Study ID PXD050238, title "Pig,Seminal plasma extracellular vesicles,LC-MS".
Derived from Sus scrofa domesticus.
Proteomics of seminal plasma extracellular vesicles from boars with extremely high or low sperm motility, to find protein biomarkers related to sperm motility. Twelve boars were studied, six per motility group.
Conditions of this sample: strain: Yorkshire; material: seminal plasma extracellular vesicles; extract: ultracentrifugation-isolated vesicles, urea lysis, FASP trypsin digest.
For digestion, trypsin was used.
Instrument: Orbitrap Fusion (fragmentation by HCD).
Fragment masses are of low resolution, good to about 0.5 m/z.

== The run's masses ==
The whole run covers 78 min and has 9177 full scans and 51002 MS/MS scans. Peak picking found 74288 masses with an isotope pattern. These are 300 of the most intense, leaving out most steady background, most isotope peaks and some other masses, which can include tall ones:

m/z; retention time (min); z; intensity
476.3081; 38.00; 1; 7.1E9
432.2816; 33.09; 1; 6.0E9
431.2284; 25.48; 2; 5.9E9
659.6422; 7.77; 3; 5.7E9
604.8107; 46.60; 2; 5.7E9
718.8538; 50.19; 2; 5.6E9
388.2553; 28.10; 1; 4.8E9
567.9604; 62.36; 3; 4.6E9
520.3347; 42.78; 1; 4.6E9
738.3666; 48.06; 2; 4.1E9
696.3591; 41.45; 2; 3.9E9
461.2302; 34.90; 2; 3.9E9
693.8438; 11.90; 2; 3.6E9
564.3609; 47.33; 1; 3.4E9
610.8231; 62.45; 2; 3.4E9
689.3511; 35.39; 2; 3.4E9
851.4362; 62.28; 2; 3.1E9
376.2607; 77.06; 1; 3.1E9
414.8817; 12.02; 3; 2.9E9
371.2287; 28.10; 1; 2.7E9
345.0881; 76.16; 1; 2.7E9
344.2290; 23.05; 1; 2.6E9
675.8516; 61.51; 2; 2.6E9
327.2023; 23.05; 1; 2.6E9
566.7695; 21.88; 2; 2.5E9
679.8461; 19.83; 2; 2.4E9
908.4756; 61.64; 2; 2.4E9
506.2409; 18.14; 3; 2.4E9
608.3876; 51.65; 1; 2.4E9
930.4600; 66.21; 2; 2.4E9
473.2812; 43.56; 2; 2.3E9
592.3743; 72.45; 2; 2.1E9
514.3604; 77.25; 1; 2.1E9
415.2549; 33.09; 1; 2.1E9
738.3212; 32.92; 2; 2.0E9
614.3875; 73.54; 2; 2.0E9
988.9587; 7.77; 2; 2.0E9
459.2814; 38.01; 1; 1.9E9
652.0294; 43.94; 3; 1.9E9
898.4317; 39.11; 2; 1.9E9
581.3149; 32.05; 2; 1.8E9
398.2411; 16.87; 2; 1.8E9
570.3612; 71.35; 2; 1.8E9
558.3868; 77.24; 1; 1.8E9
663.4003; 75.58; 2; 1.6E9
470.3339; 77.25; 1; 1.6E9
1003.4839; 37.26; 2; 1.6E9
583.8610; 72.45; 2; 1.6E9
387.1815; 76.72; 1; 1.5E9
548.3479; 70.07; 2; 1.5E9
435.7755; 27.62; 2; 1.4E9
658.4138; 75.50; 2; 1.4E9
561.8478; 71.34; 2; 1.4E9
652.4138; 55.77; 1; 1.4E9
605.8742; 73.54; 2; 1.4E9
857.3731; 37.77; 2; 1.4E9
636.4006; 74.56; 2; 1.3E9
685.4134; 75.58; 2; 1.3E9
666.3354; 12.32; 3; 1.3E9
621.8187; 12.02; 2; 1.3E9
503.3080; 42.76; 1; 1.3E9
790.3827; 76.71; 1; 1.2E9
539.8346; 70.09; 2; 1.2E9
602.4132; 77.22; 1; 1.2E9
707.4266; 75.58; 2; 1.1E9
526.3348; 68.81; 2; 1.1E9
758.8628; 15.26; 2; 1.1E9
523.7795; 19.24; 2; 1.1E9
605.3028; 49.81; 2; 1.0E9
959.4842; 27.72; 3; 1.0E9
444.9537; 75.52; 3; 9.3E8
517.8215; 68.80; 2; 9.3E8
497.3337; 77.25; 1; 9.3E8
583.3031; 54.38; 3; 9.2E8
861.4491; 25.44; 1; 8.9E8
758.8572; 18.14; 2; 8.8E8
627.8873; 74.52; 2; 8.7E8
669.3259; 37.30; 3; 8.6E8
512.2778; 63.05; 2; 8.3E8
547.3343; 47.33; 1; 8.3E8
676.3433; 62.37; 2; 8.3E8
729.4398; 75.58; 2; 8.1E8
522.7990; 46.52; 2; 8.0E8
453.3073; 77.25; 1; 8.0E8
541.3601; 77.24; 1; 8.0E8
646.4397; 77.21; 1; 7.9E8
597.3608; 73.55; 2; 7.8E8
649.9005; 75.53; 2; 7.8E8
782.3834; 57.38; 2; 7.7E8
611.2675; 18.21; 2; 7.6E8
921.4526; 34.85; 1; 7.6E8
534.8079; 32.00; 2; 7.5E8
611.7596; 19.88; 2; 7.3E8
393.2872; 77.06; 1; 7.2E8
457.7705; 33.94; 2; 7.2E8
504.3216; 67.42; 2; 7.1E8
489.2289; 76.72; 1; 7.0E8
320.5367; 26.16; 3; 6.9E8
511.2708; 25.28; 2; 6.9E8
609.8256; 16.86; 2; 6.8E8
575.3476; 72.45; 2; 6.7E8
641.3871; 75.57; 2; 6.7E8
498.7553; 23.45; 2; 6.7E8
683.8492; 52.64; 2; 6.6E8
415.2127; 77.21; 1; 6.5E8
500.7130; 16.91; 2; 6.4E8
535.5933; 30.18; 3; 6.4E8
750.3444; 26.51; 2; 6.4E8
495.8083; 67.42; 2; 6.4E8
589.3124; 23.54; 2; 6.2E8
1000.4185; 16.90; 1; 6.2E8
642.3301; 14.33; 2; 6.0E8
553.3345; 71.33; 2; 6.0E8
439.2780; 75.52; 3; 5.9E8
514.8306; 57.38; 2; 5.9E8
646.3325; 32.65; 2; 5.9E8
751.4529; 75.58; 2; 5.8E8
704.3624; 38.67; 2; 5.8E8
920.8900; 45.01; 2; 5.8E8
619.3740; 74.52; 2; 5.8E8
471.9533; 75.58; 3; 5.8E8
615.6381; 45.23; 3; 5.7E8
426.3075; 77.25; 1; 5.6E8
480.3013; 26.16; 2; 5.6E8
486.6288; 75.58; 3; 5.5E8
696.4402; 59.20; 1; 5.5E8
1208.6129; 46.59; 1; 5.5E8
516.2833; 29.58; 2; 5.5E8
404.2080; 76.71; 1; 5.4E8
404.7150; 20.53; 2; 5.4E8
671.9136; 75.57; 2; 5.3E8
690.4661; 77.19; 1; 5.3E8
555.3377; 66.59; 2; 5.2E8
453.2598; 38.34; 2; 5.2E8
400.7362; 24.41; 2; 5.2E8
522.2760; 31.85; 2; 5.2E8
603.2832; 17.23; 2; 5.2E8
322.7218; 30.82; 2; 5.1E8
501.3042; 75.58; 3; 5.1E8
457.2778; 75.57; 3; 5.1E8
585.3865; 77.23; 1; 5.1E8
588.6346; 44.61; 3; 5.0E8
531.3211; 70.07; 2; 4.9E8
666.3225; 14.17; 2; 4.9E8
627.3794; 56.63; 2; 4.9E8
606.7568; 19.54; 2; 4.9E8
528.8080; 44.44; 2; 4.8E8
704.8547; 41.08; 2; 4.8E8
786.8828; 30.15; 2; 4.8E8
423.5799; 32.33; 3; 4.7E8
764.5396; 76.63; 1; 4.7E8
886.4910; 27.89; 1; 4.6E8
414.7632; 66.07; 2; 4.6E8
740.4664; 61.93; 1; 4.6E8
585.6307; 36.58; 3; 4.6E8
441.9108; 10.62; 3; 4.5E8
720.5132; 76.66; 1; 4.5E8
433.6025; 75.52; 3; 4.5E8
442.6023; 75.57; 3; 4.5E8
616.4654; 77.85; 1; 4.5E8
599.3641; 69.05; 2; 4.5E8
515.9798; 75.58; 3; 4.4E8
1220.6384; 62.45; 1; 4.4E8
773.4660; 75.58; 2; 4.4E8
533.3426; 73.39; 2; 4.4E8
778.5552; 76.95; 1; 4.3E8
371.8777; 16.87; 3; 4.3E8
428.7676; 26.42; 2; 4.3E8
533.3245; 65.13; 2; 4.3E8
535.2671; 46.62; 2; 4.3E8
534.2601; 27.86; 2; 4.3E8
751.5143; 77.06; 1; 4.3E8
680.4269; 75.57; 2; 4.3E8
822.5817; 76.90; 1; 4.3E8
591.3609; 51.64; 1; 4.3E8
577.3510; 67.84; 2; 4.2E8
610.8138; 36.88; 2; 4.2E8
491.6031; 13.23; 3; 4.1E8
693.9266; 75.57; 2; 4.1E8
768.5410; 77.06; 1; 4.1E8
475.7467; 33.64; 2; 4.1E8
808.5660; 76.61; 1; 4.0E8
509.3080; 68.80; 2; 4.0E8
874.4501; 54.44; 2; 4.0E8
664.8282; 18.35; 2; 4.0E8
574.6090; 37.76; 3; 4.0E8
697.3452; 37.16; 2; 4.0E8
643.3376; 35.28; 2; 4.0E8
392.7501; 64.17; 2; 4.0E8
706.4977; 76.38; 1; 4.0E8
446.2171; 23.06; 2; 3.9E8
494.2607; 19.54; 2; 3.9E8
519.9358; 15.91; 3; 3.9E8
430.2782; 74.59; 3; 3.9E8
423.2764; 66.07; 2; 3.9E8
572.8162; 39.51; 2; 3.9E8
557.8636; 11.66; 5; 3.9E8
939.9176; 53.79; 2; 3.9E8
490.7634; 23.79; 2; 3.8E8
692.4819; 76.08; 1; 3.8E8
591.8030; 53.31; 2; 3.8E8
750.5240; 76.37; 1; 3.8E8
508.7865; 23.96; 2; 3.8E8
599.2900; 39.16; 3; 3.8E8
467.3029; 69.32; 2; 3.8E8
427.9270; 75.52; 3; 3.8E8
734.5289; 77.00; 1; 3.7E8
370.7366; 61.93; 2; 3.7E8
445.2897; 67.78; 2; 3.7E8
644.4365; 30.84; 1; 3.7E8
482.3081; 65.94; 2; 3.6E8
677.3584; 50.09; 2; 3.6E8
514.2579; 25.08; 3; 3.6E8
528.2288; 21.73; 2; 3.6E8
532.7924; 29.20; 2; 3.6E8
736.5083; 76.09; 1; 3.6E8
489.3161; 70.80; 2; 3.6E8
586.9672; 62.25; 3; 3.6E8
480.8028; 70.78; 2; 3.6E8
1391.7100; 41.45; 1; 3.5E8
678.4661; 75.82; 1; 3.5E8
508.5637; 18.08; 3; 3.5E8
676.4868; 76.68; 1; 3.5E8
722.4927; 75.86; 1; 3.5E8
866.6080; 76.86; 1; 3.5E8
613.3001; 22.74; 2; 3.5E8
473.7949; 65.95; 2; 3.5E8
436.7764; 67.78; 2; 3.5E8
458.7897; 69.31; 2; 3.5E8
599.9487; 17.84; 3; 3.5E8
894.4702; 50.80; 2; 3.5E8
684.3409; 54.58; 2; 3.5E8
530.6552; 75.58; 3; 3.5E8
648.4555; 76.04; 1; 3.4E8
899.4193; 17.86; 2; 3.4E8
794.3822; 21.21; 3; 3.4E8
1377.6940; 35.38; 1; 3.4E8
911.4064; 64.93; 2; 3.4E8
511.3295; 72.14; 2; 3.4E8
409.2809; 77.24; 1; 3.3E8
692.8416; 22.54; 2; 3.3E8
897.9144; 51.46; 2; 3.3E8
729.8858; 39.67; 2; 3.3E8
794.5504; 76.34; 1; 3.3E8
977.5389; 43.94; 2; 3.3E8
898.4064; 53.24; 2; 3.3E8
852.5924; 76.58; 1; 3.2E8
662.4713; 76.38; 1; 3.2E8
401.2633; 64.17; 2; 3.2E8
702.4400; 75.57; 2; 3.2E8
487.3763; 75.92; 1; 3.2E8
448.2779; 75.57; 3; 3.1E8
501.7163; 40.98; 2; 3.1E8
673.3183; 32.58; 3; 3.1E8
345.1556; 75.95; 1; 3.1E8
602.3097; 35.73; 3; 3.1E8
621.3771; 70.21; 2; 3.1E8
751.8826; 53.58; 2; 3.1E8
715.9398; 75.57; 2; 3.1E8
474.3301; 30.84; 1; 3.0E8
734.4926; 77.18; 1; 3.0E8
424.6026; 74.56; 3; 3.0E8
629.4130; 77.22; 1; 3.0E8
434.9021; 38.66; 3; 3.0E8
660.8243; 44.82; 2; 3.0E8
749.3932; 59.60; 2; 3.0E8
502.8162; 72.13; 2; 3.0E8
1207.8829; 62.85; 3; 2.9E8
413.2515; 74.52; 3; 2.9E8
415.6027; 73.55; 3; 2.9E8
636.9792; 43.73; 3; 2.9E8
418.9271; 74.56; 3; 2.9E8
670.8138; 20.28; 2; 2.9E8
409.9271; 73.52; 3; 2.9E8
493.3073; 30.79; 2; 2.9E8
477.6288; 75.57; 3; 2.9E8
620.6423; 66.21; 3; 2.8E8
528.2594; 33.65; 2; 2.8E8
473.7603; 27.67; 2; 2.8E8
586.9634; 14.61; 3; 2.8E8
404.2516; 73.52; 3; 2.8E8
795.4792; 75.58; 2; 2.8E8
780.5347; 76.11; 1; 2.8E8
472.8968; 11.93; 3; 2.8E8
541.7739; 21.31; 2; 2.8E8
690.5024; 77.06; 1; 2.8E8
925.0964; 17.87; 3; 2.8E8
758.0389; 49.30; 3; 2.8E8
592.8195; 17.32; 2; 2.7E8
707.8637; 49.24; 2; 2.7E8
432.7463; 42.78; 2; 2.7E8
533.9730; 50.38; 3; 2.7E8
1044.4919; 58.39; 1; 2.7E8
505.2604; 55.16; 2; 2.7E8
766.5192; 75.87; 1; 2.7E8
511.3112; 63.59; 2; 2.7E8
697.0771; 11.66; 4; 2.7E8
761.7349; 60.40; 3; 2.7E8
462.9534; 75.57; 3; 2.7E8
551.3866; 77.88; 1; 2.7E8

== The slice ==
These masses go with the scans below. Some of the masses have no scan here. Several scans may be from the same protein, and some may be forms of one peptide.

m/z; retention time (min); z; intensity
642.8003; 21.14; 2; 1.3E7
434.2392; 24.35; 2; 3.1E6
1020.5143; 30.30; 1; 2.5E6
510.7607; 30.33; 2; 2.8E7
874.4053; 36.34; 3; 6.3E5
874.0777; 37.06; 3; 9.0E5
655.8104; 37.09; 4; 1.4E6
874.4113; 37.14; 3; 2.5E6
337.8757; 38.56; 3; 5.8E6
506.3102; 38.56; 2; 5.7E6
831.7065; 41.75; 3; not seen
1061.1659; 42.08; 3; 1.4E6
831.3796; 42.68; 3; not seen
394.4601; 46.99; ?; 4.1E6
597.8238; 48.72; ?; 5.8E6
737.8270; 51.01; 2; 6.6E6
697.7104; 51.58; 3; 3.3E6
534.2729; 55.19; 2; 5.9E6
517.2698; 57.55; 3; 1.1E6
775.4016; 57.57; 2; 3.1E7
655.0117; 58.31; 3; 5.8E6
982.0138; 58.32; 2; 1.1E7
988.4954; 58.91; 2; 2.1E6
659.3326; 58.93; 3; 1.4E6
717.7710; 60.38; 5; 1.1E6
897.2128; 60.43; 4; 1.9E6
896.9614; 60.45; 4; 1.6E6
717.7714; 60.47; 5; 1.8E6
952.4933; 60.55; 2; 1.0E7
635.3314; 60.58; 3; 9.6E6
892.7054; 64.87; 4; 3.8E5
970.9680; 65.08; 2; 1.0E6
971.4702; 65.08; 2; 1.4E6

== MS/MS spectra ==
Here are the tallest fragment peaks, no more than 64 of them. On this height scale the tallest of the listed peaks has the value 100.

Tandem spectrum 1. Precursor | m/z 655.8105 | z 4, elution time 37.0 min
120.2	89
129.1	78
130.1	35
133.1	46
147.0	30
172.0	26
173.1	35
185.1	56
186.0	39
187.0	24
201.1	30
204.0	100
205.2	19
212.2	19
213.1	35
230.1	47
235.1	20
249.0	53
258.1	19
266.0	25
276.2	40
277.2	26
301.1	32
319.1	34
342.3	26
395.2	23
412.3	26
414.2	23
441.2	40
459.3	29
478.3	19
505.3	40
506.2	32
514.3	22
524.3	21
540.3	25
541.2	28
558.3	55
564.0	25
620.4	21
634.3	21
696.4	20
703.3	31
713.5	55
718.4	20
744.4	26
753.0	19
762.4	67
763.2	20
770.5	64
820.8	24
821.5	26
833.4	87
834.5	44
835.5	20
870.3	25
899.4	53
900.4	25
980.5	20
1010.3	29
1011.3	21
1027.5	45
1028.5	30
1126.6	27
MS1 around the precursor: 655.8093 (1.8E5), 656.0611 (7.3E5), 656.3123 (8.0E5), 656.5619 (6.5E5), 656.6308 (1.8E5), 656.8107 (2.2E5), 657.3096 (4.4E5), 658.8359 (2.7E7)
Matched peaks:
mz,ion
147.0,y1
204.0,y2
319.1,y3
505.3,y4
634.3,y5
762.4,y6
899.4,y7
1027.5,y8
1126.6,y9
564.0,y9 2+
713.5,y12 2+
770.5,y13 2+
820.8,y14 2+
459.3,b4
558.3,b5
718.4,b6
833.4,b7
980.5,b8
129.1,y1-H2O
744.4,y6-H2O
212.2,b2-H2O
213.1,b2-NH3
441.2,b4-H2O
540.3,b5-H2O
230.1,b4 2+ or b2
514.3,y8 2+ or y13 3+
620.4,y10 2+ or b16 3+
120.2,imm F
763.2,y6 isotope
834.5,b7 isotope
900.4,y7 isotope
1028.5,y8 isotope
Shortlist:
#1 KTQTVC[+57.0215]DFTNGELVQHQEWDGK - 99%

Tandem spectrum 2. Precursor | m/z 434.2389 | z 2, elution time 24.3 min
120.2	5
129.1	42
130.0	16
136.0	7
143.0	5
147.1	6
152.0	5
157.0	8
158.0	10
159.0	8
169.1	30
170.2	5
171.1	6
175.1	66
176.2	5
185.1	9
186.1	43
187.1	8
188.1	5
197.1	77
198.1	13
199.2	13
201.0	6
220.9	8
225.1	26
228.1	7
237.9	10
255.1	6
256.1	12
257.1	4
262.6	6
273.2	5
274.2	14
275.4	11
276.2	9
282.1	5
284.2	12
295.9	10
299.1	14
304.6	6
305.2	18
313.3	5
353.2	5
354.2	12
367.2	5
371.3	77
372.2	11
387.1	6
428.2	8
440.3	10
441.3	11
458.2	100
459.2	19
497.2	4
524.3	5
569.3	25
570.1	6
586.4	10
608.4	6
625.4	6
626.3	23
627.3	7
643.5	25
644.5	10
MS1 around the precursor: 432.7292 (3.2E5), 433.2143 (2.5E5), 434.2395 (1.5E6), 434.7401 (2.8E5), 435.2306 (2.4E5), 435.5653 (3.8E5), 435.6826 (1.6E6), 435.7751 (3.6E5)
Matched peaks:
mz,ion
175.1,y1
274.2,y2
371.3,y3
458.2,y4
586.4,y5
643.5,y6
225.1,b2
282.1,b3
497.2,b5
157.0,y1-H2O
158.0,y1-NH3
256.1,y2-H2O
353.2,y3-H2O
354.2,y3-NH3
441.3,y4-NH3
569.3,y5-NH3
625.4,y6-H2O
626.3,y6-NH3
197.1,a2
372.2,y3 isotope
459.2,y4 isotope
570.1,y5-NH3 isotope
627.3,y6-NH3 isotope
644.5,y6 isotope
Shortlist:
#1 [-17.0265]-QIGQSPVR - 99%

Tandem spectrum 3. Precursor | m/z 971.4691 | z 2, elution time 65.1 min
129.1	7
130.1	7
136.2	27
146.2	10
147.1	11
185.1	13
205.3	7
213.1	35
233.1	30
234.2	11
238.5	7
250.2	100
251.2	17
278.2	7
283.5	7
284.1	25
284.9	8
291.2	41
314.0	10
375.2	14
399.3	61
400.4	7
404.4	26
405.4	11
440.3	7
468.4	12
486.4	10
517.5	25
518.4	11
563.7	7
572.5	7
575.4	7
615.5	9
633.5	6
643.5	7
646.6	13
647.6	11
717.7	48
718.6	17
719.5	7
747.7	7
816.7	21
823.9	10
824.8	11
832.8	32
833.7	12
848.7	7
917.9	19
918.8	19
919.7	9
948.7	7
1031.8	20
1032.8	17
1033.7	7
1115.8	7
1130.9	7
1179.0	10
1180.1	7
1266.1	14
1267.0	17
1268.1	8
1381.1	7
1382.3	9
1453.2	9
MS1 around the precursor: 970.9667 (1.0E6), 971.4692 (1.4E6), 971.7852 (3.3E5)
Matched peaks:
mz,ion
147.1,y1
291.2,y3
404.4,y4
517.5,y5
646.6,y6
717.7,y7
816.7,y8
917.9,y9
1031.8,y10
1179.0,y11
1266.1,y12
633.5,y12 2+
1381.1,y13
832.8,y16 2+
278.2,b2
375.2,b3
250.2,a2
136.2,imm Y
518.4,y5 isotope
718.6,y7 isotope
1032.8,y10 isotope
1180.1,y11 isotope
Shortlist:
#1 NYPDADSFNTVAEIIGSK as its M+1 isotope - 98%

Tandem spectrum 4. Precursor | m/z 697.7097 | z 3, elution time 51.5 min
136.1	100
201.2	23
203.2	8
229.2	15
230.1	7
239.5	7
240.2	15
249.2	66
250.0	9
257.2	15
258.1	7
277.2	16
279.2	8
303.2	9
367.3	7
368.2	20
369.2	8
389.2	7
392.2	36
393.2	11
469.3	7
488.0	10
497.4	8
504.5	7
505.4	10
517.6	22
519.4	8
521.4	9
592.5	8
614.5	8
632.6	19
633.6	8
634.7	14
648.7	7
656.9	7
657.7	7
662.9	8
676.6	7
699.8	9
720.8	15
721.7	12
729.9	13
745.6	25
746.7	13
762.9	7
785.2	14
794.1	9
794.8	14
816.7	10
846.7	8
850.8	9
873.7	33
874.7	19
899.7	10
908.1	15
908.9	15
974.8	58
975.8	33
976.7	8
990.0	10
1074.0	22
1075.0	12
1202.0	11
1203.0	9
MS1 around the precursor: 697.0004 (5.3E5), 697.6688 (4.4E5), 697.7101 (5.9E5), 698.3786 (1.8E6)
Matched peaks:
mz,ion
303.2,y2
517.6,y4
632.6,y5
745.6,y6
816.7,y7
873.7,y8
974.8,y9
488.0,y9 2+
1074.0,y10
1202.0,y11
729.9,y13 2+
794.1,y14 2+
850.8,y15 2+
908.1,y16 2+
990.0,y17 2+
277.2,b2
392.2,b3
505.4,b4
634.7,b5
614.5,y5-H2O
592.5,y11-H2O 2+
785.2,y14-H2O 2+
249.2,a2
136.1,imm Y
393.2,b3 isotope
633.6,y5 isotope
746.7,y6 isotope
874.7,y8 isotope
975.8,y9 isotope
1075.0,y10 isotope
1203.0,y11 isotope
Shortlist:
#1 LYDIEQQQVTGALDTIRK - 99%

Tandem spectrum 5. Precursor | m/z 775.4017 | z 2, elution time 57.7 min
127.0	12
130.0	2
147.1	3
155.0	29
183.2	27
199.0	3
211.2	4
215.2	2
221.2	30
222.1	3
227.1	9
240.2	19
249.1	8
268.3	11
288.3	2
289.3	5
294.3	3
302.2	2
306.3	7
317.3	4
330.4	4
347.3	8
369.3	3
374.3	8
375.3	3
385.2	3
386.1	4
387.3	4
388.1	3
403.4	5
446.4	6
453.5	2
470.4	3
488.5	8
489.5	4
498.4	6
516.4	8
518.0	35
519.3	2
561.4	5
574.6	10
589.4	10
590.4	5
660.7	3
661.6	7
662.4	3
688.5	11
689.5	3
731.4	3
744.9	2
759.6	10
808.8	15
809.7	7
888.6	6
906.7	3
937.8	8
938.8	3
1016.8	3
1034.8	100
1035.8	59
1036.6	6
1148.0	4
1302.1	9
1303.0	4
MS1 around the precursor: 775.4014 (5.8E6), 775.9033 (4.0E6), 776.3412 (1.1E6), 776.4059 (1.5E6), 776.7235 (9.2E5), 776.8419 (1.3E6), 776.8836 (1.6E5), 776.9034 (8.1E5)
Matched peaks:
mz,ion
147.1,y1
347.3,y3
446.4,y4
574.6,y6
661.6,y7
808.8,y8
937.8,y9
1034.8,y10
518.0,y10 2+
1148.0,y11
1302.1,y13
249.1,b2
306.3,b3
403.4,b4
516.4,b5
330.4,y3-NH3
288.3,b3-H2O
498.4,b5-H2O
221.2,a2
488.5,a5
662.4,y7 isotope
809.7,y8 isotope
938.8,y9 isotope
1035.8,y10 isotope
1303.0,y13 isotope
Shortlist:
#1 TFGPIPEFSGAVAEK - 99%

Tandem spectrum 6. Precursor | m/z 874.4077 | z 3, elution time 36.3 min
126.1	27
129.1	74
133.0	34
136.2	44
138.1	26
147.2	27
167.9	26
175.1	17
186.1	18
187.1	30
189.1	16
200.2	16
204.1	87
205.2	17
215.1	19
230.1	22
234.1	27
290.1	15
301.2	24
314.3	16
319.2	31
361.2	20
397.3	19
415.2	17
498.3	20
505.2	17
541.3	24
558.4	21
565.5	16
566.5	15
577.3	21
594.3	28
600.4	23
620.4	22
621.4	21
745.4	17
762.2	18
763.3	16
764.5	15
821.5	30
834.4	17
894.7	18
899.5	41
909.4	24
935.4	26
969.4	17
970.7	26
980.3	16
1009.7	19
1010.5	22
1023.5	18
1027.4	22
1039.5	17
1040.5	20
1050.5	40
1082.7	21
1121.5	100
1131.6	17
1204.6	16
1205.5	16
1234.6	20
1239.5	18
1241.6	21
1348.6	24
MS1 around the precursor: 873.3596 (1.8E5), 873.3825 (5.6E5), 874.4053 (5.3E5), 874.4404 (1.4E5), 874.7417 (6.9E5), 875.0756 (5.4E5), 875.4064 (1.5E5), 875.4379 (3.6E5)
Against scan 1, the neutral mass is about 0.99 Da heavier. Shared peaks include that scan's b5, b8, y1, y2, y3, y4, y7 and y8.
Matched peaks:
mz,ion
147.2,y1
204.1,y2
319.2,y3
505.2,y4
899.5,y7
1027.4,y8
1239.5,y10
620.4,y10 2+
821.5,y14 2+
230.1,b2
558.4,b5
980.3,b8
129.1,y1-H2O
186.1,y2-H2O
187.1,y2-NH3
301.2,y3-H2O
745.4,y6-NH3
1010.5,y8-NH3
541.3,b9 2+ or b5-NH3
762.2,y6 or y13-H2O 2+
Shortlist:
#1 KTQTVC[+57.0215]DFTN[+0.9840]GELVQHQEWDGK - 85%

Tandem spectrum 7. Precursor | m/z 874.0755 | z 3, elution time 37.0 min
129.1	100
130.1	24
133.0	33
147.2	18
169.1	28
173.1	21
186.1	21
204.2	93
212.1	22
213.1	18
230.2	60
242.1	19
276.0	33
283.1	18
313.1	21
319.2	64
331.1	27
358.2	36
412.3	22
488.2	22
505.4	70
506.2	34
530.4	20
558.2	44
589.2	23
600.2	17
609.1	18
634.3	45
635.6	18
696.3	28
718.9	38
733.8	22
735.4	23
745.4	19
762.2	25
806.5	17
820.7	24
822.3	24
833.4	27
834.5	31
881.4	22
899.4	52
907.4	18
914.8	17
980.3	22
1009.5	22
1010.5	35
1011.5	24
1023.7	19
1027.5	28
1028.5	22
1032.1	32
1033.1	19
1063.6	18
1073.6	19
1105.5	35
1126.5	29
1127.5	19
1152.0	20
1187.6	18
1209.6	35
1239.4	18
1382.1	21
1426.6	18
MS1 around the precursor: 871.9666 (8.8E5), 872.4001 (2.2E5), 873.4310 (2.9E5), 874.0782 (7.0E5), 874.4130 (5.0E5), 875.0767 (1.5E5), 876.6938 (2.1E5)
Same neutral mass as scan 1, in a different charge state and at about the same time. Recurring here: scan 1's y1, y2, y3, y4, y5, y7, y8 and y9.
Matched peaks:
mz,ion
147.2,y1
204.2,y2
319.2,y3
505.4,y4
634.3,y5
899.4,y7
1027.5,y8
1126.5,y9
1032.1,y17 2+
230.2,b2
358.2,b3
558.2,b5
833.4,b7
1152.0,b19 2+
806.5,b20 3+
129.1,y1-H2O
186.1,y2-H2O
488.2,y4-NH3
745.4,y6-NH3
881.4,y7-H2O
1009.5,y8-H2O
1010.5,y8-NH3
212.1,b2-H2O
530.4,a5
1011.5,y8-NH3 isotope
1028.5,y8 isotope
1127.5,y9 isotope
Shortlist:
#1 KTQTVC[+57.0215]DFTNGELVQHQEWDGK - 99%

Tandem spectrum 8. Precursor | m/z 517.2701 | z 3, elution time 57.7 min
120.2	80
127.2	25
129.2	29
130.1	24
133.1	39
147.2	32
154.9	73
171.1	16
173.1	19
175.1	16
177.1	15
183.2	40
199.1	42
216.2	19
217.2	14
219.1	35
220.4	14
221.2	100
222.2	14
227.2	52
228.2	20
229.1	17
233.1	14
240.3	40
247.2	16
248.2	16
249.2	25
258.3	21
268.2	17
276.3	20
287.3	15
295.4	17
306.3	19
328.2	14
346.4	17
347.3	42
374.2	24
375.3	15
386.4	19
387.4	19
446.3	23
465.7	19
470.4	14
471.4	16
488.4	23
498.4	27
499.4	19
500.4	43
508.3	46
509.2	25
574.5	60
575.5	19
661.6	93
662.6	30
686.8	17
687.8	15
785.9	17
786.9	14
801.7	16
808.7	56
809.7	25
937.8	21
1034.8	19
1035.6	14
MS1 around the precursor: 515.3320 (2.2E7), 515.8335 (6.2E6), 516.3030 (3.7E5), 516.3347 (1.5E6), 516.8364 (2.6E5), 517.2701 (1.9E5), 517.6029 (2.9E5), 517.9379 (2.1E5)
Same neutral mass as scan 5, in a different charge state and at about the same time. Recurring here: scan 5's y1, y3, y4, y6, y7, y8, y9 and y10.
Matched peaks:
mz,ion
147.2,y1
276.3,y2
347.3,y3
446.3,y4
574.5,y6
661.6,y7
808.7,y8
937.8,y9
1034.8,y10
249.2,b2
306.3,b3
129.2,y1-H2O
258.3,y2-H2O
498.4,b5-H2O
508.3,b10-H2O 2+
221.2,a2
120.2,imm F
575.5,y6 isotope
662.6,y7 isotope
809.7,y8 isotope
1035.6,y10 isotope
Shortlist:
#1 TFGPIPEFSGAVAEK - 99%

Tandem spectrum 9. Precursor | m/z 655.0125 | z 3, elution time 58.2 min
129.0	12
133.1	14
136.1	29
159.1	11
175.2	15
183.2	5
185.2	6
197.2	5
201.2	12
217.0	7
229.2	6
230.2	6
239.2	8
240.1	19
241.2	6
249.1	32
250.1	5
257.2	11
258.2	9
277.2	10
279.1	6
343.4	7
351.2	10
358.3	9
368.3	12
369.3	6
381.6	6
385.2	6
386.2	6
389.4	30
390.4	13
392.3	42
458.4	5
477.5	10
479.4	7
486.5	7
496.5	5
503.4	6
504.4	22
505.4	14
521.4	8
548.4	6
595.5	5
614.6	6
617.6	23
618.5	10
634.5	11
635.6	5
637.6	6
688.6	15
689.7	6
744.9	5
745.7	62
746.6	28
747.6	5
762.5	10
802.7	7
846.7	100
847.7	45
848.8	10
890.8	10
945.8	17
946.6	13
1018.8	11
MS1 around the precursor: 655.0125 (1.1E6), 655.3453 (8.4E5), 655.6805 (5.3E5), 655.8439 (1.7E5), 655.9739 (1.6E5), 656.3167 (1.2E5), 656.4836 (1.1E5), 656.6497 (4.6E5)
Against scan 4, the neutral mass is about 128.09 Da lighter. Shared peaks include that scan's b2, b3 and b5. Moved by the same mass: scan 4's y2 to 175.2 (y1 here), y4 to 389.4 (y3 here), y5 to 504.4 (y4 here), y6 to 617.6 (y5 here), y7 to 688.6 (y6 here).
Matched peaks:
mz,ion
175.2,y1
389.4,y3
504.4,y4
617.6,y5
688.6,y6
745.7,y7
846.7,y8
945.8,y9
277.2,b2
392.3,b3
634.5,b5
762.5,b6
890.8,b7
1018.8,b8
486.5,y4-H2O
249.1,a2
477.5,a4
618.5,y5 isotope
635.6,b5 isotope
689.7,y6 isotope
746.6,y7 isotope
847.7,y8 isotope
946.6,y9 isotope
Shortlist:
#1 LYDIEQQQVTGALDTIR - 99%

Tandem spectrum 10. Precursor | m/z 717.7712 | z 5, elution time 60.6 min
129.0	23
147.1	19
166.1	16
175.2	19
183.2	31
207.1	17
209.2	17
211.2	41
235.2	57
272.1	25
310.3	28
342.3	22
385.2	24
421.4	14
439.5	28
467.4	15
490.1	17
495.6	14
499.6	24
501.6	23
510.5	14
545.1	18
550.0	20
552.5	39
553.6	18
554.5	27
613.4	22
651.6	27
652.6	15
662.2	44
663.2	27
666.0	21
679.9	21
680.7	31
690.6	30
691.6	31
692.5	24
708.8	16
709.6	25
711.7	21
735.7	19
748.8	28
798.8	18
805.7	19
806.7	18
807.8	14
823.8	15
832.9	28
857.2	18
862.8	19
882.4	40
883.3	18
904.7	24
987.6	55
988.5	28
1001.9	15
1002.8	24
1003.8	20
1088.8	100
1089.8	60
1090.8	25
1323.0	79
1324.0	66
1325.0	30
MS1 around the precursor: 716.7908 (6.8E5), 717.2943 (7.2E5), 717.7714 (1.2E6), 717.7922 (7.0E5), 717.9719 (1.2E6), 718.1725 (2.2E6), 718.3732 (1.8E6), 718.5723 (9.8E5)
Matched peaks:
mz,ion
175.2,y1
421.4,y3
211.2,y3 2+
690.6,y6
862.8,y8
1088.8,y10
545.1,y10 2+
1323.0,y12
662.2,y12 2+
711.7,y13 2+
832.9,y15 2+
882.4,y16 2+
501.6,b4
709.6,b6
510.5,b9 2+
554.5,b5-H2O
1002.8,b9-NH3
691.6,b6-H2O or y19 3+
1003.8,b9-NH3 isotope
1089.8,y10 isotope
1324.0,y12 isotope
Shortlist:
#1 QC[+57.0215]LVAHPVNPPYHVPLVELVPHPETAPATMDR - 99%

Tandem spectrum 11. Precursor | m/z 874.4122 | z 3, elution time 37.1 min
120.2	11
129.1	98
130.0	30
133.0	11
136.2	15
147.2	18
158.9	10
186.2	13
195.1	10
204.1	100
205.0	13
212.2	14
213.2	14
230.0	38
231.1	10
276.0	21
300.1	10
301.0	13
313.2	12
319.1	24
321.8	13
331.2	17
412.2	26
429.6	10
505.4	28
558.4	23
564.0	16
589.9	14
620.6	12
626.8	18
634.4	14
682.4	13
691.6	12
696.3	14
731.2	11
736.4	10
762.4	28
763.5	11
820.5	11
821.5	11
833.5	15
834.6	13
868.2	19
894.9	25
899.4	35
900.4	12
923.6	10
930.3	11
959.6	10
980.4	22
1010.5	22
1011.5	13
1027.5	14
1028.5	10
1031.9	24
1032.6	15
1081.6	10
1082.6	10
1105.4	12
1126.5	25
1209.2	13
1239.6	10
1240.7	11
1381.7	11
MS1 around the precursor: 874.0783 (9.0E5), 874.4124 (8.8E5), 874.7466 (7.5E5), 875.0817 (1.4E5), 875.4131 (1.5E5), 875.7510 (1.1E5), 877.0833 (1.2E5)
Matched peaks:
mz,ion
147.2,y1
204.1,y2
319.1,y3
505.4,y4
634.4,y5
762.4,y6
899.4,y7
1027.5,y8
1126.5,y9
564.0,y9 2+
1239.6,y10
894.9,y15 2+
1031.9,y17 2+
558.4,b5
833.5,b7
980.4,b8
626.8,b11 2+
1381.7,b12
691.6,b12 2+
930.3,b16 2+
1209.2,b20 2+
129.1,y1-H2O
186.2,y2-H2O
1010.5,y8-NH3
212.2,b2-H2O
230.0,b2 or b4 2+
620.6,y10 2+ or b16 3+
682.4,b12-H2O 2+ or y17-H2O 3+
1081.6,b9 or y18 2+
868.2,parent-H2O 3+
120.2,imm F
763.5,y6 isotope
900.4,y7 isotope
1011.5,y8-NH3 isotope
1028.5,y8 isotope
Shortlist:
#1 KTQTVC[+57.0215]DFTNGELVQHQEWDGK as its M+1 isotope - 99%

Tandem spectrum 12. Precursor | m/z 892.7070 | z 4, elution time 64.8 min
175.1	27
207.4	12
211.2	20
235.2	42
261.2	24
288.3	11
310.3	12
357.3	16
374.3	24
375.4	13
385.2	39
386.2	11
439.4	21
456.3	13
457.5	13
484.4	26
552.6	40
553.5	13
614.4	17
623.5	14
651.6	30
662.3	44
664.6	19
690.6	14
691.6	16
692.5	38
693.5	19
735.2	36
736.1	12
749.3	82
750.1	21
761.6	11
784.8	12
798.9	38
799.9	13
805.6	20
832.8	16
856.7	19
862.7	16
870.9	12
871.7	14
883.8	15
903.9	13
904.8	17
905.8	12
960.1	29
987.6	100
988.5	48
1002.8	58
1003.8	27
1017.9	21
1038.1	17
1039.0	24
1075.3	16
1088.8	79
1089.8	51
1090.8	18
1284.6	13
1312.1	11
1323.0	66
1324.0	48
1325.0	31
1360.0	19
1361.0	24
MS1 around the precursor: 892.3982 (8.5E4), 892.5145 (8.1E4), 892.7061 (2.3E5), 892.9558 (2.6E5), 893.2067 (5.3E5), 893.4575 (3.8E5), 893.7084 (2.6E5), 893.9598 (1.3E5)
Compared with scan 10, this peptide measures about 17.02 Da lighter. Shared peaks include that scan's y1, y3 2+, y6, y8, y10, y12, y12 2+ and y15 2+. Moved by the same mass: scan 10's b4 to 484.4, b6 to 692.5.
Matched peaks:
mz,ion
175.1,y1
211.2,y3 2+
690.6,y6
761.6,y7
862.7,y8
1088.8,y10
1323.0,y12
662.3,y12 2+
832.8,y15 2+
385.2,b3
484.4,b4
692.5,b6
1002.8,b9
1360.0,b12
749.3,b13 2+
903.9,b16 2+
1017.9,b18 2+
357.3,a3
386.2,b3 isotope
693.5,b6 isotope
1003.8,b9 isotope
1089.8,y10 isotope
1324.0,y12 isotope
Shortlist:
#1 [-17.0265]-QC[+57.0215]LVAHPVNPPYHVPLVELVPHPETAPATMDR - 99%

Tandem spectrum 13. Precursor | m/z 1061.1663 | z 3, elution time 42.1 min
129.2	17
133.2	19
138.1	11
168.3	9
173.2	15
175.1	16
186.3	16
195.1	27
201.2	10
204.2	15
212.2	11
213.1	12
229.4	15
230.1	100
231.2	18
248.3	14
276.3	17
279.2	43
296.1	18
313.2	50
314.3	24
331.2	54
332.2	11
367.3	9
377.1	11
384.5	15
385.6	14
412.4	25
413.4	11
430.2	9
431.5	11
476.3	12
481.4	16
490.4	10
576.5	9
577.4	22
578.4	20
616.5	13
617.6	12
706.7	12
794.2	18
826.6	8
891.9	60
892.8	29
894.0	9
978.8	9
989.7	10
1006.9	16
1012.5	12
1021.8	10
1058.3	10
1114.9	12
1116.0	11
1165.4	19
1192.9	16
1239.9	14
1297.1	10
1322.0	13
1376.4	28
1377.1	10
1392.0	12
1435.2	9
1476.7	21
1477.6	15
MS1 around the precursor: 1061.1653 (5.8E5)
Matched peaks:
mz,ion
175.1,y1
276.3,y2
490.4,y4
577.4,y5
891.9,y8
1192.9,y10
794.2,y13 2+
230.1,b2
331.2,b3
430.2,b4
212.2,b2-H2O
213.1,b2-NH3
313.2,b3-H2O
412.4,b4-H2O
892.8,y8 isotope
Shortlist:
#1 TQTVC[+57.0215]DFTNGELVQHQEWDGKESTITR as its M+2 isotope - 70%
#2 TQTVC[+57.0215]DFTN[+0.9840]GELVQHQEWDGKESTITR as its M+1 isotope - 20%

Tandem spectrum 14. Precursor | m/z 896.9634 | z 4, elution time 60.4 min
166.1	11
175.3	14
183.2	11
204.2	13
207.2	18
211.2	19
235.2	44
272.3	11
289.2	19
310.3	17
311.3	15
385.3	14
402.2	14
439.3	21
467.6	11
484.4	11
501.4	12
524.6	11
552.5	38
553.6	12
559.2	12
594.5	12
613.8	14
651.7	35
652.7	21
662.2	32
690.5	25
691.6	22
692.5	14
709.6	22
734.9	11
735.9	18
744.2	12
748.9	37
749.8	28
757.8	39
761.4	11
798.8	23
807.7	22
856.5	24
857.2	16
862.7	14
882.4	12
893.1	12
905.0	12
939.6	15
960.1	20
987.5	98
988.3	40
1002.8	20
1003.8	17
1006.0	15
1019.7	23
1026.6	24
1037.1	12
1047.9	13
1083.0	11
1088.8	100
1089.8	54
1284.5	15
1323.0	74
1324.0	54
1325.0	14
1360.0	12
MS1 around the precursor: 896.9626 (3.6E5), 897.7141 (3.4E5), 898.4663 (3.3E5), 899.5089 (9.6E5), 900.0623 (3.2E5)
Same neutral mass as scan 10, in a different charge state and at about the same time. The peaks in common include scan 10's b6, y1, y6, y8, y10, y12, y12 2+ and y16 2+.
Matched peaks:
mz,ion
175.3,y1
690.5,y6
761.4,y7
862.7,y8
1088.8,y10
613.8,y11 2+
1323.0,y12
662.2,y12 2+
882.4,y16 2+
987.5,y18 2+
856.5,y23 3+
289.2,b2
402.2,b3
501.4,b4
709.6,b6
1019.7,b9
559.2,b10 2+
757.8,b13 2+
1083.0,b19 2+
385.3,b3-NH3
484.4,b4-NH3
1002.8,b9-NH3
272.3,b2-NH3 or y2-H2O
1089.8,y10 isotope
1324.0,y12 isotope
Shortlist:
#1 QC[+57.0215]LVAHPVNPPYHVPLVELVPHPETAPATMDR - 99%

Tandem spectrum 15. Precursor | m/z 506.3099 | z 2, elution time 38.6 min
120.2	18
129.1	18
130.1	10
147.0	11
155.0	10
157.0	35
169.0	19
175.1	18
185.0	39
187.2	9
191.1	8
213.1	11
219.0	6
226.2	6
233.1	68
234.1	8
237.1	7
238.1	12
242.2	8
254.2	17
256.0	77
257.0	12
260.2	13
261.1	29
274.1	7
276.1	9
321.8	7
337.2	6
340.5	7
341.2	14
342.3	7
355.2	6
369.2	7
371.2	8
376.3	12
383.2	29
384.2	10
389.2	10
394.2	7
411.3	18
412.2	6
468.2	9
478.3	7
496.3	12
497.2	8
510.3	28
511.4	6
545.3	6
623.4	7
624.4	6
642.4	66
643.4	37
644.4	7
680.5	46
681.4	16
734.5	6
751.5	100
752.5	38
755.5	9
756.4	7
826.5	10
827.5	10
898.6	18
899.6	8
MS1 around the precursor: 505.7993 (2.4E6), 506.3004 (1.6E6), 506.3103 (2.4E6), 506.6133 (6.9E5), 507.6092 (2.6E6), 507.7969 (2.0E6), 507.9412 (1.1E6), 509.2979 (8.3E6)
Matched peaks:
mz,ion
175.1,y1
274.1,y2
411.3,y3
510.3,y4
256.0,y4 2+
623.4,y5
680.5,y6
751.5,y7
376.3,y7 2+
898.6,y8
261.1,b2
389.2,b4
157.0,y1-H2O
394.2,y3-NH3
734.5,y7-NH3
371.2,b4-H2O
233.1,a2
120.2,imm F
412.2,y3 isotope
511.4,y4 isotope
681.4,y6 isotope
752.5,y7 isotope
899.6,y8 isotope
Shortlist:
#1 LFAGLVHVR - 99%

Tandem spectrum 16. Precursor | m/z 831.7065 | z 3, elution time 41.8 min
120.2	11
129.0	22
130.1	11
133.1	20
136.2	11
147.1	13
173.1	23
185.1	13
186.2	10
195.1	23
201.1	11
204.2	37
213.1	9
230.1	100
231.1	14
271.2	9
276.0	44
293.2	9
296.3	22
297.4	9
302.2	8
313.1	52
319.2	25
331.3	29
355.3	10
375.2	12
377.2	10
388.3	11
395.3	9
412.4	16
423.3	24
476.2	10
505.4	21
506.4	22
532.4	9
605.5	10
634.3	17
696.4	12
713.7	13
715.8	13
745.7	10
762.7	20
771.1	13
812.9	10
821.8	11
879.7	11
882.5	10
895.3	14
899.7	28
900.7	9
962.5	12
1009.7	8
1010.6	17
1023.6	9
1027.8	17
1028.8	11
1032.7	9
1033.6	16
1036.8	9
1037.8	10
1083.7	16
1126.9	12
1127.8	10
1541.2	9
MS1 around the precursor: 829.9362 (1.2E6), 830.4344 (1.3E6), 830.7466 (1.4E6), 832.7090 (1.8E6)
Against scan 6, the neutral mass is about 128.10 Da lighter. Shared peaks include that scan's y1, y2, y3, y4, y7, y8 and y14 2+.
Matched peaks:
mz,ion
147.1,y1
204.2,y2
319.2,y3
505.4,y4
634.3,y5
899.7,y7
1027.8,y8
1126.9,y9
713.7,y12 2+
476.2,y12 3+
771.1,y13 2+
821.8,y14 2+
895.3,y15 2+
1032.7,y17 2+
230.1,b2
331.3,b3
302.2,y3-NH3
882.5,y7-NH3
1010.6,y8-NH3
213.1,b2-NH3
313.1,b3-H2O
412.4,b4-H2O
762.7,y6 or y13-NH3 2+
120.2,imm F
900.7,y7 isotope
1028.8,y8 isotope
1127.8,y9 isotope
Shortlist:
#1 TQTVC[+57.0215]DFTN[+0.9840]GELVQHQEWDGK - 95%

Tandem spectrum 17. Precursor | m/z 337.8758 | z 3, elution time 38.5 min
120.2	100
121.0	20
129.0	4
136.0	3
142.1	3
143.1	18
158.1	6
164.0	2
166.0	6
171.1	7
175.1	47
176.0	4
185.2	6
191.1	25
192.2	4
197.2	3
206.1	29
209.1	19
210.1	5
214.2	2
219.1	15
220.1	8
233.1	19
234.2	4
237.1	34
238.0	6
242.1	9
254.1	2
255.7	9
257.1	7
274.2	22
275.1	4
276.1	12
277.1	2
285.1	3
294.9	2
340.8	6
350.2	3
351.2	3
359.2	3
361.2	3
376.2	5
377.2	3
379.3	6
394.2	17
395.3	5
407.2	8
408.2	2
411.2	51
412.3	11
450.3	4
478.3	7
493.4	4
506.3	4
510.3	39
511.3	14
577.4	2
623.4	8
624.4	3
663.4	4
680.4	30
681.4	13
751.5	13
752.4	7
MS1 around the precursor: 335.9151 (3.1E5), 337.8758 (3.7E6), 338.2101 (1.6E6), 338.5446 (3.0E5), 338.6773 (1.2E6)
Same neutral mass as scan 15, at another charge and at about the same time. The peaks in common include scan 15's y1, y2, y3, y4, y4 2+, y5, y6 and y7.
Matched peaks:
mz,ion
175.1,y1
274.2,y2
411.2,y3
206.1,y3 2+
510.3,y4
255.7,y4 2+
623.4,y5
680.4,y6
340.8,y6 2+
751.5,y7
158.1,y1-NH3
257.1,y2-NH3
394.2,y3-NH3
233.1,a2
120.2,imm F
395.3,y3-NH3 isotope
412.3,y3 isotope
511.3,y4 isotope
624.4,y5 isotope
681.4,y6 isotope
752.4,y7 isotope
Shortlist:
#1 LFAGLVHVR - 99%

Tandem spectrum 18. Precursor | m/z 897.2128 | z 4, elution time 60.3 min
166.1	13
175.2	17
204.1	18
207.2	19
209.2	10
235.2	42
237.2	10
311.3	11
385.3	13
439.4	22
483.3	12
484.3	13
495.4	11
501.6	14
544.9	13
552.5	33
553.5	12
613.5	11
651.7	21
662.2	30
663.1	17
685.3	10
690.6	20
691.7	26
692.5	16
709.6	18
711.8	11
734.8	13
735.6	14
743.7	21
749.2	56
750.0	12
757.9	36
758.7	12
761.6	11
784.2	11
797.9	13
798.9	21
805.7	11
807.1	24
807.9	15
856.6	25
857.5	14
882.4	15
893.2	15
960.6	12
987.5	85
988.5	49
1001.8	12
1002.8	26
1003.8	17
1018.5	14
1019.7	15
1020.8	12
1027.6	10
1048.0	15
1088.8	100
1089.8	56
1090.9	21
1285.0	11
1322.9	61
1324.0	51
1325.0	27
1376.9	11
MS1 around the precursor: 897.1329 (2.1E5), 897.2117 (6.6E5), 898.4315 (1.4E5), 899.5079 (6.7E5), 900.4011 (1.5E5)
Matched peaks:
mz,ion
175.2,y1
690.6,y6
761.6,y7
1088.8,y10
613.5,y11 2+
1322.9,y12
662.2,y12 2+
711.8,y13 2+
882.4,y16 2+
856.6,y23 3+
709.6,b6
1019.7,b9
1376.9,b12
757.9,b13 2+
807.1,b14 2+
743.7,y7-H2O
385.3,b3-NH3
1001.8,b9-H2O
1002.8,b9-NH3
501.6,b4 or b9-H2O 2+
691.7,y19 3+ or b6-H2O
1003.8,b9-NH3 isotope
1020.8,b9 isotope
1089.8,y10 isotope
1324.0,y12 isotope
Shortlist:
#1 QC[+57.0215]LVAHPVNPPYHVPLVELVPHPETAPATMDR as its M+1 isotope - 90%

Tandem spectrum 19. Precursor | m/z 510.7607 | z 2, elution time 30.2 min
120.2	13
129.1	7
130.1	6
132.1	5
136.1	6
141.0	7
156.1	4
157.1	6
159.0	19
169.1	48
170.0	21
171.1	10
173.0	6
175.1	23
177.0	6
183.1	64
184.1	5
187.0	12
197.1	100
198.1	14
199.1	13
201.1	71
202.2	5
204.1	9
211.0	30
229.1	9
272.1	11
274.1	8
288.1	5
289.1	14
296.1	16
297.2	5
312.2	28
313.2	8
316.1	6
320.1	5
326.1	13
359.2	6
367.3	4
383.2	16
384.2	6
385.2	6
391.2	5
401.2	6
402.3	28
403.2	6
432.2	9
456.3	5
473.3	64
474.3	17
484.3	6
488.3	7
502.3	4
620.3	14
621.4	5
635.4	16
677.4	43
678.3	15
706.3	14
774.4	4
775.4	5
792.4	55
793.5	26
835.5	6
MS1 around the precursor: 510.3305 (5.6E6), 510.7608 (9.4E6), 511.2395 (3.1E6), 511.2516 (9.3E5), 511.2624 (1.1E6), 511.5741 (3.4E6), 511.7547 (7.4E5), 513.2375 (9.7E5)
Matched peaks:
mz,ion
175.1,y1
289.1,y2
402.3,y3
473.3,y4
620.3,y5
677.4,y6
792.4,y7
229.1,b2
401.2,b4
157.1,y1-H2O
272.1,y2-NH3
385.2,y3-NH3
456.3,y4-NH3
774.4,y7-H2O
775.4,y7-NH3
326.1,b3-H2O
383.2,b4-H2O
201.1,a2
316.1,a3
120.2,imm F
403.2,y3 isotope
474.3,y4 isotope
621.4,y5 isotope
678.3,y6 isotope
793.5,y7 isotope
Shortlist:
#1 EVDGFALNR - 99%

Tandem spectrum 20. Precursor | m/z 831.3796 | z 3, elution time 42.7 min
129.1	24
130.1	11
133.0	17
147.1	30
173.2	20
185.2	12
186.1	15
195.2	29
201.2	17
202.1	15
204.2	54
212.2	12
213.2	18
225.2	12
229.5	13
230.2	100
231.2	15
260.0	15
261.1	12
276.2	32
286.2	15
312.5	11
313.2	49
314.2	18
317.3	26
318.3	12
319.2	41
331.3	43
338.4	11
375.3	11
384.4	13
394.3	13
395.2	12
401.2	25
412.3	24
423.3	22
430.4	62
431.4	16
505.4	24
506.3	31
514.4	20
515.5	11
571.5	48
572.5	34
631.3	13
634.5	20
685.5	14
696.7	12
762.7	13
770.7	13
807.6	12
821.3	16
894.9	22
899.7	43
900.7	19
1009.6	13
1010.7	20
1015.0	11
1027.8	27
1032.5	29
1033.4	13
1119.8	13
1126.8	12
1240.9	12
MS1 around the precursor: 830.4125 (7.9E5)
Against scan 16, the neutral mass is about 0.98 Da lighter. Shared peaks include scan 16's y2, y3, y4, y5, y7, y8, y9 and y13 2+.
Matched peaks:
mz,ion
147.1,y1
204.2,y2
319.2,y3
505.4,y4
634.5,y5
899.7,y7
1027.8,y8
1126.8,y9
770.7,y13 2+
821.3,y14 2+
230.2,b2
331.3,b3
430.4,b4
1009.6,y8-H2O
212.2,b2-H2O
213.2,b2-NH3
313.2,b3-H2O
412.3,b4-H2O
514.4,y8 2+ or y13 3+
431.4,b4 isotope
900.7,y7 isotope
Shortlist:
#1 TQTVC[+57.0215]DFTNGELVQHQEWDGK - 99%

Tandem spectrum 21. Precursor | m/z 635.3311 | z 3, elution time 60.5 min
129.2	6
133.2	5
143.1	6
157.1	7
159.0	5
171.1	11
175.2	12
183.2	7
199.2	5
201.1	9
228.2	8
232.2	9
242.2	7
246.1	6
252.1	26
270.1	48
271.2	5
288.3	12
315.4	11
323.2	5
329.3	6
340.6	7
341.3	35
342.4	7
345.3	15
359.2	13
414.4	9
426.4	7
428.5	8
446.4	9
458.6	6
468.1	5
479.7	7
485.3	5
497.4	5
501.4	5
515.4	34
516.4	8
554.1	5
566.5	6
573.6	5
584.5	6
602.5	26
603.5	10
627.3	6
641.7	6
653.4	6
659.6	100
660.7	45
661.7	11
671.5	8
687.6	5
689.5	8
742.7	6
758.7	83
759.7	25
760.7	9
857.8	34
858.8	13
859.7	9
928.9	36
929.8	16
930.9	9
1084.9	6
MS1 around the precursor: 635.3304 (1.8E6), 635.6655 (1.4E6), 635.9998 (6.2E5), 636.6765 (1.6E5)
Matched peaks:
mz,ion
175.2,y1
232.2,y2
345.3,y3
458.6,y4
515.4,y5
602.5,y6
659.6,y7
758.7,y8
857.8,y9
928.9,y10
1084.9,y12
201.1,b2
288.3,b3
359.2,b4
446.4,b5
584.5,y6-H2O
641.7,y7-H2O
183.2,b2-H2O
341.3,b4-H2O
428.5,b5-H2O
516.4,y5 isotope
603.5,y6 isotope
660.7,y7 isotope
759.7,y8 isotope
858.8,y9 isotope
929.8,y10 isotope
Shortlist:
#1 [+42.0106]-ASSASSTADGVAVVGSGLIGR - 99%

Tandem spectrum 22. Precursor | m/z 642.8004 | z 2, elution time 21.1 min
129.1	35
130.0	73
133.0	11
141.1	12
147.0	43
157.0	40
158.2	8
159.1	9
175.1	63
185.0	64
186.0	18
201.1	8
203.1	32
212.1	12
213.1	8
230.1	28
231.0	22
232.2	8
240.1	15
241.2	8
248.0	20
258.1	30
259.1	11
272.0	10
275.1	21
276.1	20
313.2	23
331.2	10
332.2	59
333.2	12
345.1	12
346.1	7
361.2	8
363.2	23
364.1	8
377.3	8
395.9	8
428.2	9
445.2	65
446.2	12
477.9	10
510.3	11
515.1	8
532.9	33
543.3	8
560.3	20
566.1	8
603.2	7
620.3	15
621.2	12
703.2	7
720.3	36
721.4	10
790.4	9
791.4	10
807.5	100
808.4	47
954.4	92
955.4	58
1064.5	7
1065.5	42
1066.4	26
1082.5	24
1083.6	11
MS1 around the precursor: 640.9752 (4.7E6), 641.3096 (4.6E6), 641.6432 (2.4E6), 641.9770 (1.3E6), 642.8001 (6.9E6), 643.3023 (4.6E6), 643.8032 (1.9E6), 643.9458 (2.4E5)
Matched peaks:
mz,ion
147.0,y1
275.1,y2
332.2,y3
445.2,y4
560.3,y5
720.3,y6
361.2,y6 2+
807.5,y7
954.4,y8
477.9,y8 2+
1082.5,y9
203.1,b2
331.2,b3
129.1,y1-H2O
130.0,y1-NH3
428.2,y4-NH3
543.3,y5-NH3
703.2,y6-NH3
1064.5,y9-H2O
1065.5,y9-NH3
185.0,b2-H2O
313.2,b3-H2O
175.1,a2
446.2,y4 isotope
721.4,y6 isotope
808.4,y7 isotope
955.4,y8 isotope
1066.4,y9-NH3 isotope
1083.6,y9 isotope
Shortlist:
#1 TTQFSC[+57.0215]N[+0.9840]LGQK - 70%
#2 TTQFSC[+57.0215]NLGQ[+0.9840]K - 25%

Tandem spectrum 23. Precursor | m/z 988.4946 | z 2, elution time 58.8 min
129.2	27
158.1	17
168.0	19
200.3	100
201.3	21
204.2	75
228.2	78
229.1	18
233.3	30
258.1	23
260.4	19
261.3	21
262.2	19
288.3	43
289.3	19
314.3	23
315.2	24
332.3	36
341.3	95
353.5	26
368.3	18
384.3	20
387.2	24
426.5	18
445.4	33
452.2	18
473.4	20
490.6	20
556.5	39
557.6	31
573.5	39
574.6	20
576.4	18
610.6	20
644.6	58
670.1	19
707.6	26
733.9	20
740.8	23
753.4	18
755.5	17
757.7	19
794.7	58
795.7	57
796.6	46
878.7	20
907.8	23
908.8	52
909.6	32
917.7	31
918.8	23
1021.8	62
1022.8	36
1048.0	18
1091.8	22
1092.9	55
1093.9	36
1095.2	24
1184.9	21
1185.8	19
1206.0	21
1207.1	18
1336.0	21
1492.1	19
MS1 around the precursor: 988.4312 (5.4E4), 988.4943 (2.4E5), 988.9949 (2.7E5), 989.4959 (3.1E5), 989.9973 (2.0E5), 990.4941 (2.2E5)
Matched peaks:
mz,ion
288.3,y2
490.6,y4
707.6,y6
794.7,y7
907.8,y8
1091.8,y10
258.1,b3
315.2,b4
644.6,b7
473.4,y4-NH3
368.3,b5-H2O
755.5,b8-NH3
Shortlist:
#1 GSLGAEEQLALISGC[+57.0215]SDLR - 99%

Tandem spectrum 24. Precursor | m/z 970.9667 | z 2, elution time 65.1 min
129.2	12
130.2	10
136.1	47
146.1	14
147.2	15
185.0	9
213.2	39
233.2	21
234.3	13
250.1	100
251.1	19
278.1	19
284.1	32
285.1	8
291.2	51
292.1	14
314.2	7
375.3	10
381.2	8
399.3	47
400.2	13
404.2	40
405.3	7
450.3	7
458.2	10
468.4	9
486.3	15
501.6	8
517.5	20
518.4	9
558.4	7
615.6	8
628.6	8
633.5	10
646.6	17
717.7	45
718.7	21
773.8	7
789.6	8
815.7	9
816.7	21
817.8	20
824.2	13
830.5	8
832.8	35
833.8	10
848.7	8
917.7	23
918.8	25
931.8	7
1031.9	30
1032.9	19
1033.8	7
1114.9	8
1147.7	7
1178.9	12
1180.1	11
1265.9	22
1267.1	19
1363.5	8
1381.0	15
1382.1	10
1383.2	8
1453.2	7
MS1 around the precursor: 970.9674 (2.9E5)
Matched peaks:
mz,ion
147.2,y1
291.2,y3
404.2,y4
517.5,y5
646.6,y6
717.7,y7
816.7,y8
917.7,y9
1031.9,y10
1178.9,y11
1265.9,y12
633.5,y12 2+
1381.0,y13
832.8,y16 2+
278.1,b2
375.3,b3
129.2,y1-H2O
628.6,y6-H2O
250.1,a2
136.1,imm Y
405.3,y4 isotope
518.4,y5 isotope
718.7,y7 isotope
1032.9,y10 isotope
1180.1,y11 isotope
1267.1,y12 isotope
1382.1,y13 isotope
Shortlist:
#1 NYPDADSFNTVAEIIGSK - 99%

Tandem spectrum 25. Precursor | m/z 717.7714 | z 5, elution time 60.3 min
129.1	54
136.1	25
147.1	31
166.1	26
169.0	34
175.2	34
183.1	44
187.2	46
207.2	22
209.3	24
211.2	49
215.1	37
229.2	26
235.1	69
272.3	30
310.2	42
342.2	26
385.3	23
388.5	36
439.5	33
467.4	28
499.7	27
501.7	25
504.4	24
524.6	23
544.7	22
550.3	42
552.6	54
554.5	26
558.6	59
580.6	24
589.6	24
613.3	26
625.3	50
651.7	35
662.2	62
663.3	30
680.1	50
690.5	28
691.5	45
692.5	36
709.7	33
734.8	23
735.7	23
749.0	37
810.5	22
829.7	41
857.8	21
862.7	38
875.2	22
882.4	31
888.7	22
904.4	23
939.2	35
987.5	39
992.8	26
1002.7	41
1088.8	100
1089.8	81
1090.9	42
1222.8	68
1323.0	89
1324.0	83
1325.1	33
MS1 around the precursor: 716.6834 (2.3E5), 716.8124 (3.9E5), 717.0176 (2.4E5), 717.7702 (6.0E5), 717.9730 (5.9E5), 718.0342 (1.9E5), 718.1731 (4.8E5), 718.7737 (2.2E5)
Same precursor as scan 10 and at about the same time. Recurring here: scan 10's b6, y1, y6, y8, y10, y12, y12 2+ and y16 2+.
Matched peaks:
mz,ion
175.2,y1
690.5,y6
862.7,y8
1088.8,y10
1323.0,y12
662.2,y12 2+
882.4,y16 2+
987.5,y18 2+
709.7,b6
504.4,y4-H2O
385.3,b3-NH3
554.5,b5-H2O
501.7,b4 or b9-H2O 2+
136.1,imm Y
1089.8,y10 isotope
1324.0,y12 isotope
Shortlist:
#1 QC[+57.0215]LVAHPVNPPYHVPLVELVPHPETAPATMDR - 90%

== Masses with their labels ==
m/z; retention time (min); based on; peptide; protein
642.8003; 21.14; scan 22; TTQFSC[+57.0215]N[+0.9840]LGQK (site uncertain); Cytosolic fatty-acid binding proteins domain-containing protein (A0A8D0WWD7)
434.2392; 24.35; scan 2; [-17.0265]-QIGQSPVR; CRYL1
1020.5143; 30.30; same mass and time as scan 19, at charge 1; EVDGFALNR; CRYL1
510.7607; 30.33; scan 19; EVDGFALNR; CRYL1
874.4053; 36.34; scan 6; KTQTVC[+57.0215]DFTN[+0.9840]GELVQHQEWDGK; Cytosolic fatty-acid binding proteins domain-containing protein (A0A8D0WWD7)
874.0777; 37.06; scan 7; KTQTVC[+57.0215]DFTNGELVQHQEWDGK; Cytosolic fatty-acid binding proteins domain-containing protein (A0A8D0WWD7)
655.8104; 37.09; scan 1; KTQTVC[+57.0215]DFTNGELVQHQEWDGK; Cytosolic fatty-acid binding proteins domain-containing protein (A0A8D0WWD7)
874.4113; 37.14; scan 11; KTQTVC[+57.0215]DFTNGELVQHQEWDGK as its M+1 isotope; Cytosolic fatty-acid binding proteins domain-containing protein (A0A8D0WWD7)
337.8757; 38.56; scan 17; LFAGLVHVR; CRYL1
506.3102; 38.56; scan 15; LFAGLVHVR; CRYL1
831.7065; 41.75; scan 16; TQTVC[+57.0215]DFTN[+0.9840]GELVQHQEWDGK; Cytosolic fatty-acid binding proteins domain-containing protein (A0A8D0WWD7)
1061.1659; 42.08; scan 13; TQTVC[+57.0215]DFTNGELVQHQEWDGKESTITR as its M+2 isotope (uncertain); Cytosolic fatty-acid binding proteins domain-containing protein (A0A8D0WWD7)
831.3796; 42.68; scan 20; TQTVC[+57.0215]DFTNGELVQHQEWDGK; Cytosolic fatty-acid binding proteins domain-containing protein (A0A8D0WWD7)
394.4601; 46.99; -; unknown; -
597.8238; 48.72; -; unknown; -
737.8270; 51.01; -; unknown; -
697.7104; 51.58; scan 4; LYDIEQQQVTGALDTIRK; CRYL1
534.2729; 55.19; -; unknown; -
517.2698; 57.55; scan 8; TFGPIPEFSGAVAEK; CRYL1
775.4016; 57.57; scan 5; TFGPIPEFSGAVAEK; CRYL1
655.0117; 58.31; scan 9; LYDIEQQQVTGALDTIR; CRYL1
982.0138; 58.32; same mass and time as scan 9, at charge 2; LYDIEQQQVTGALDTIR; CRYL1
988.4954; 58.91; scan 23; GSLGAEEQLALISGC[+57.0215]SDLR; CRYL1
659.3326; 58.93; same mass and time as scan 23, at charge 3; GSLGAEEQLALISGC[+57.0215]SDLR; CRYL1
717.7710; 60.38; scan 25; QC[+57.0215]LVAHPVNPPYHVPLVELVPHPETAPATMDR; a variant or close relative of CRYL1
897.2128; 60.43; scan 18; QC[+57.0215]LVAHPVNPPYHVPLVELVPHPETAPATMDR as its M+1 isotope; a variant or close relative of CRYL1
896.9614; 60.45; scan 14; QC[+57.0215]LVAHPVNPPYHVPLVELVPHPETAPATMDR; a variant or close relative of CRYL1
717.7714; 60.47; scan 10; QC[+57.0215]LVAHPVNPPYHVPLVELVPHPETAPATMDR; a variant or close relative of CRYL1
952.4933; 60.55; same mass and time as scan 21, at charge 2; [+42.0106]-ASSASSTADGVAVVGSGLIGR; CRYL1
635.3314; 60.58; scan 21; [+42.0106]-ASSASSTADGVAVVGSGLIGR; CRYL1
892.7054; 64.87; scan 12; [-17.0265]-QC[+57.0215]LVAHPVNPPYHVPLVELVPHPETAPATMDR; a variant or close relative of CRYL1
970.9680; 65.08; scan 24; NYPDADSFNTVAEIIGSK; Carboxypeptidase Q (A0A8D0T5L1)
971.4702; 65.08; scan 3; NYPDADSFNTVAEIIGSK as its M+1 isotope; Carboxypeptidase Q (A0A8D0T5L1)

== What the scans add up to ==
- Scans 1, 6, 7, 11, 13, 16, 20 and 22: 4 peptides of Cytosolic fatty-acid binding proteins domain-containing protein (A0A8D0WWD7). These scans cover residues 161-171 and 181-208 of its 235 residues.
- Scans 2, 4, 5, 8, 9, 10, 12, 14, 15, 17, 18, 19, 21, 23 and 25: 9 peptides of Lambda-crystallin homolog (CRYL1, Q8SQ26) or of its close relatives.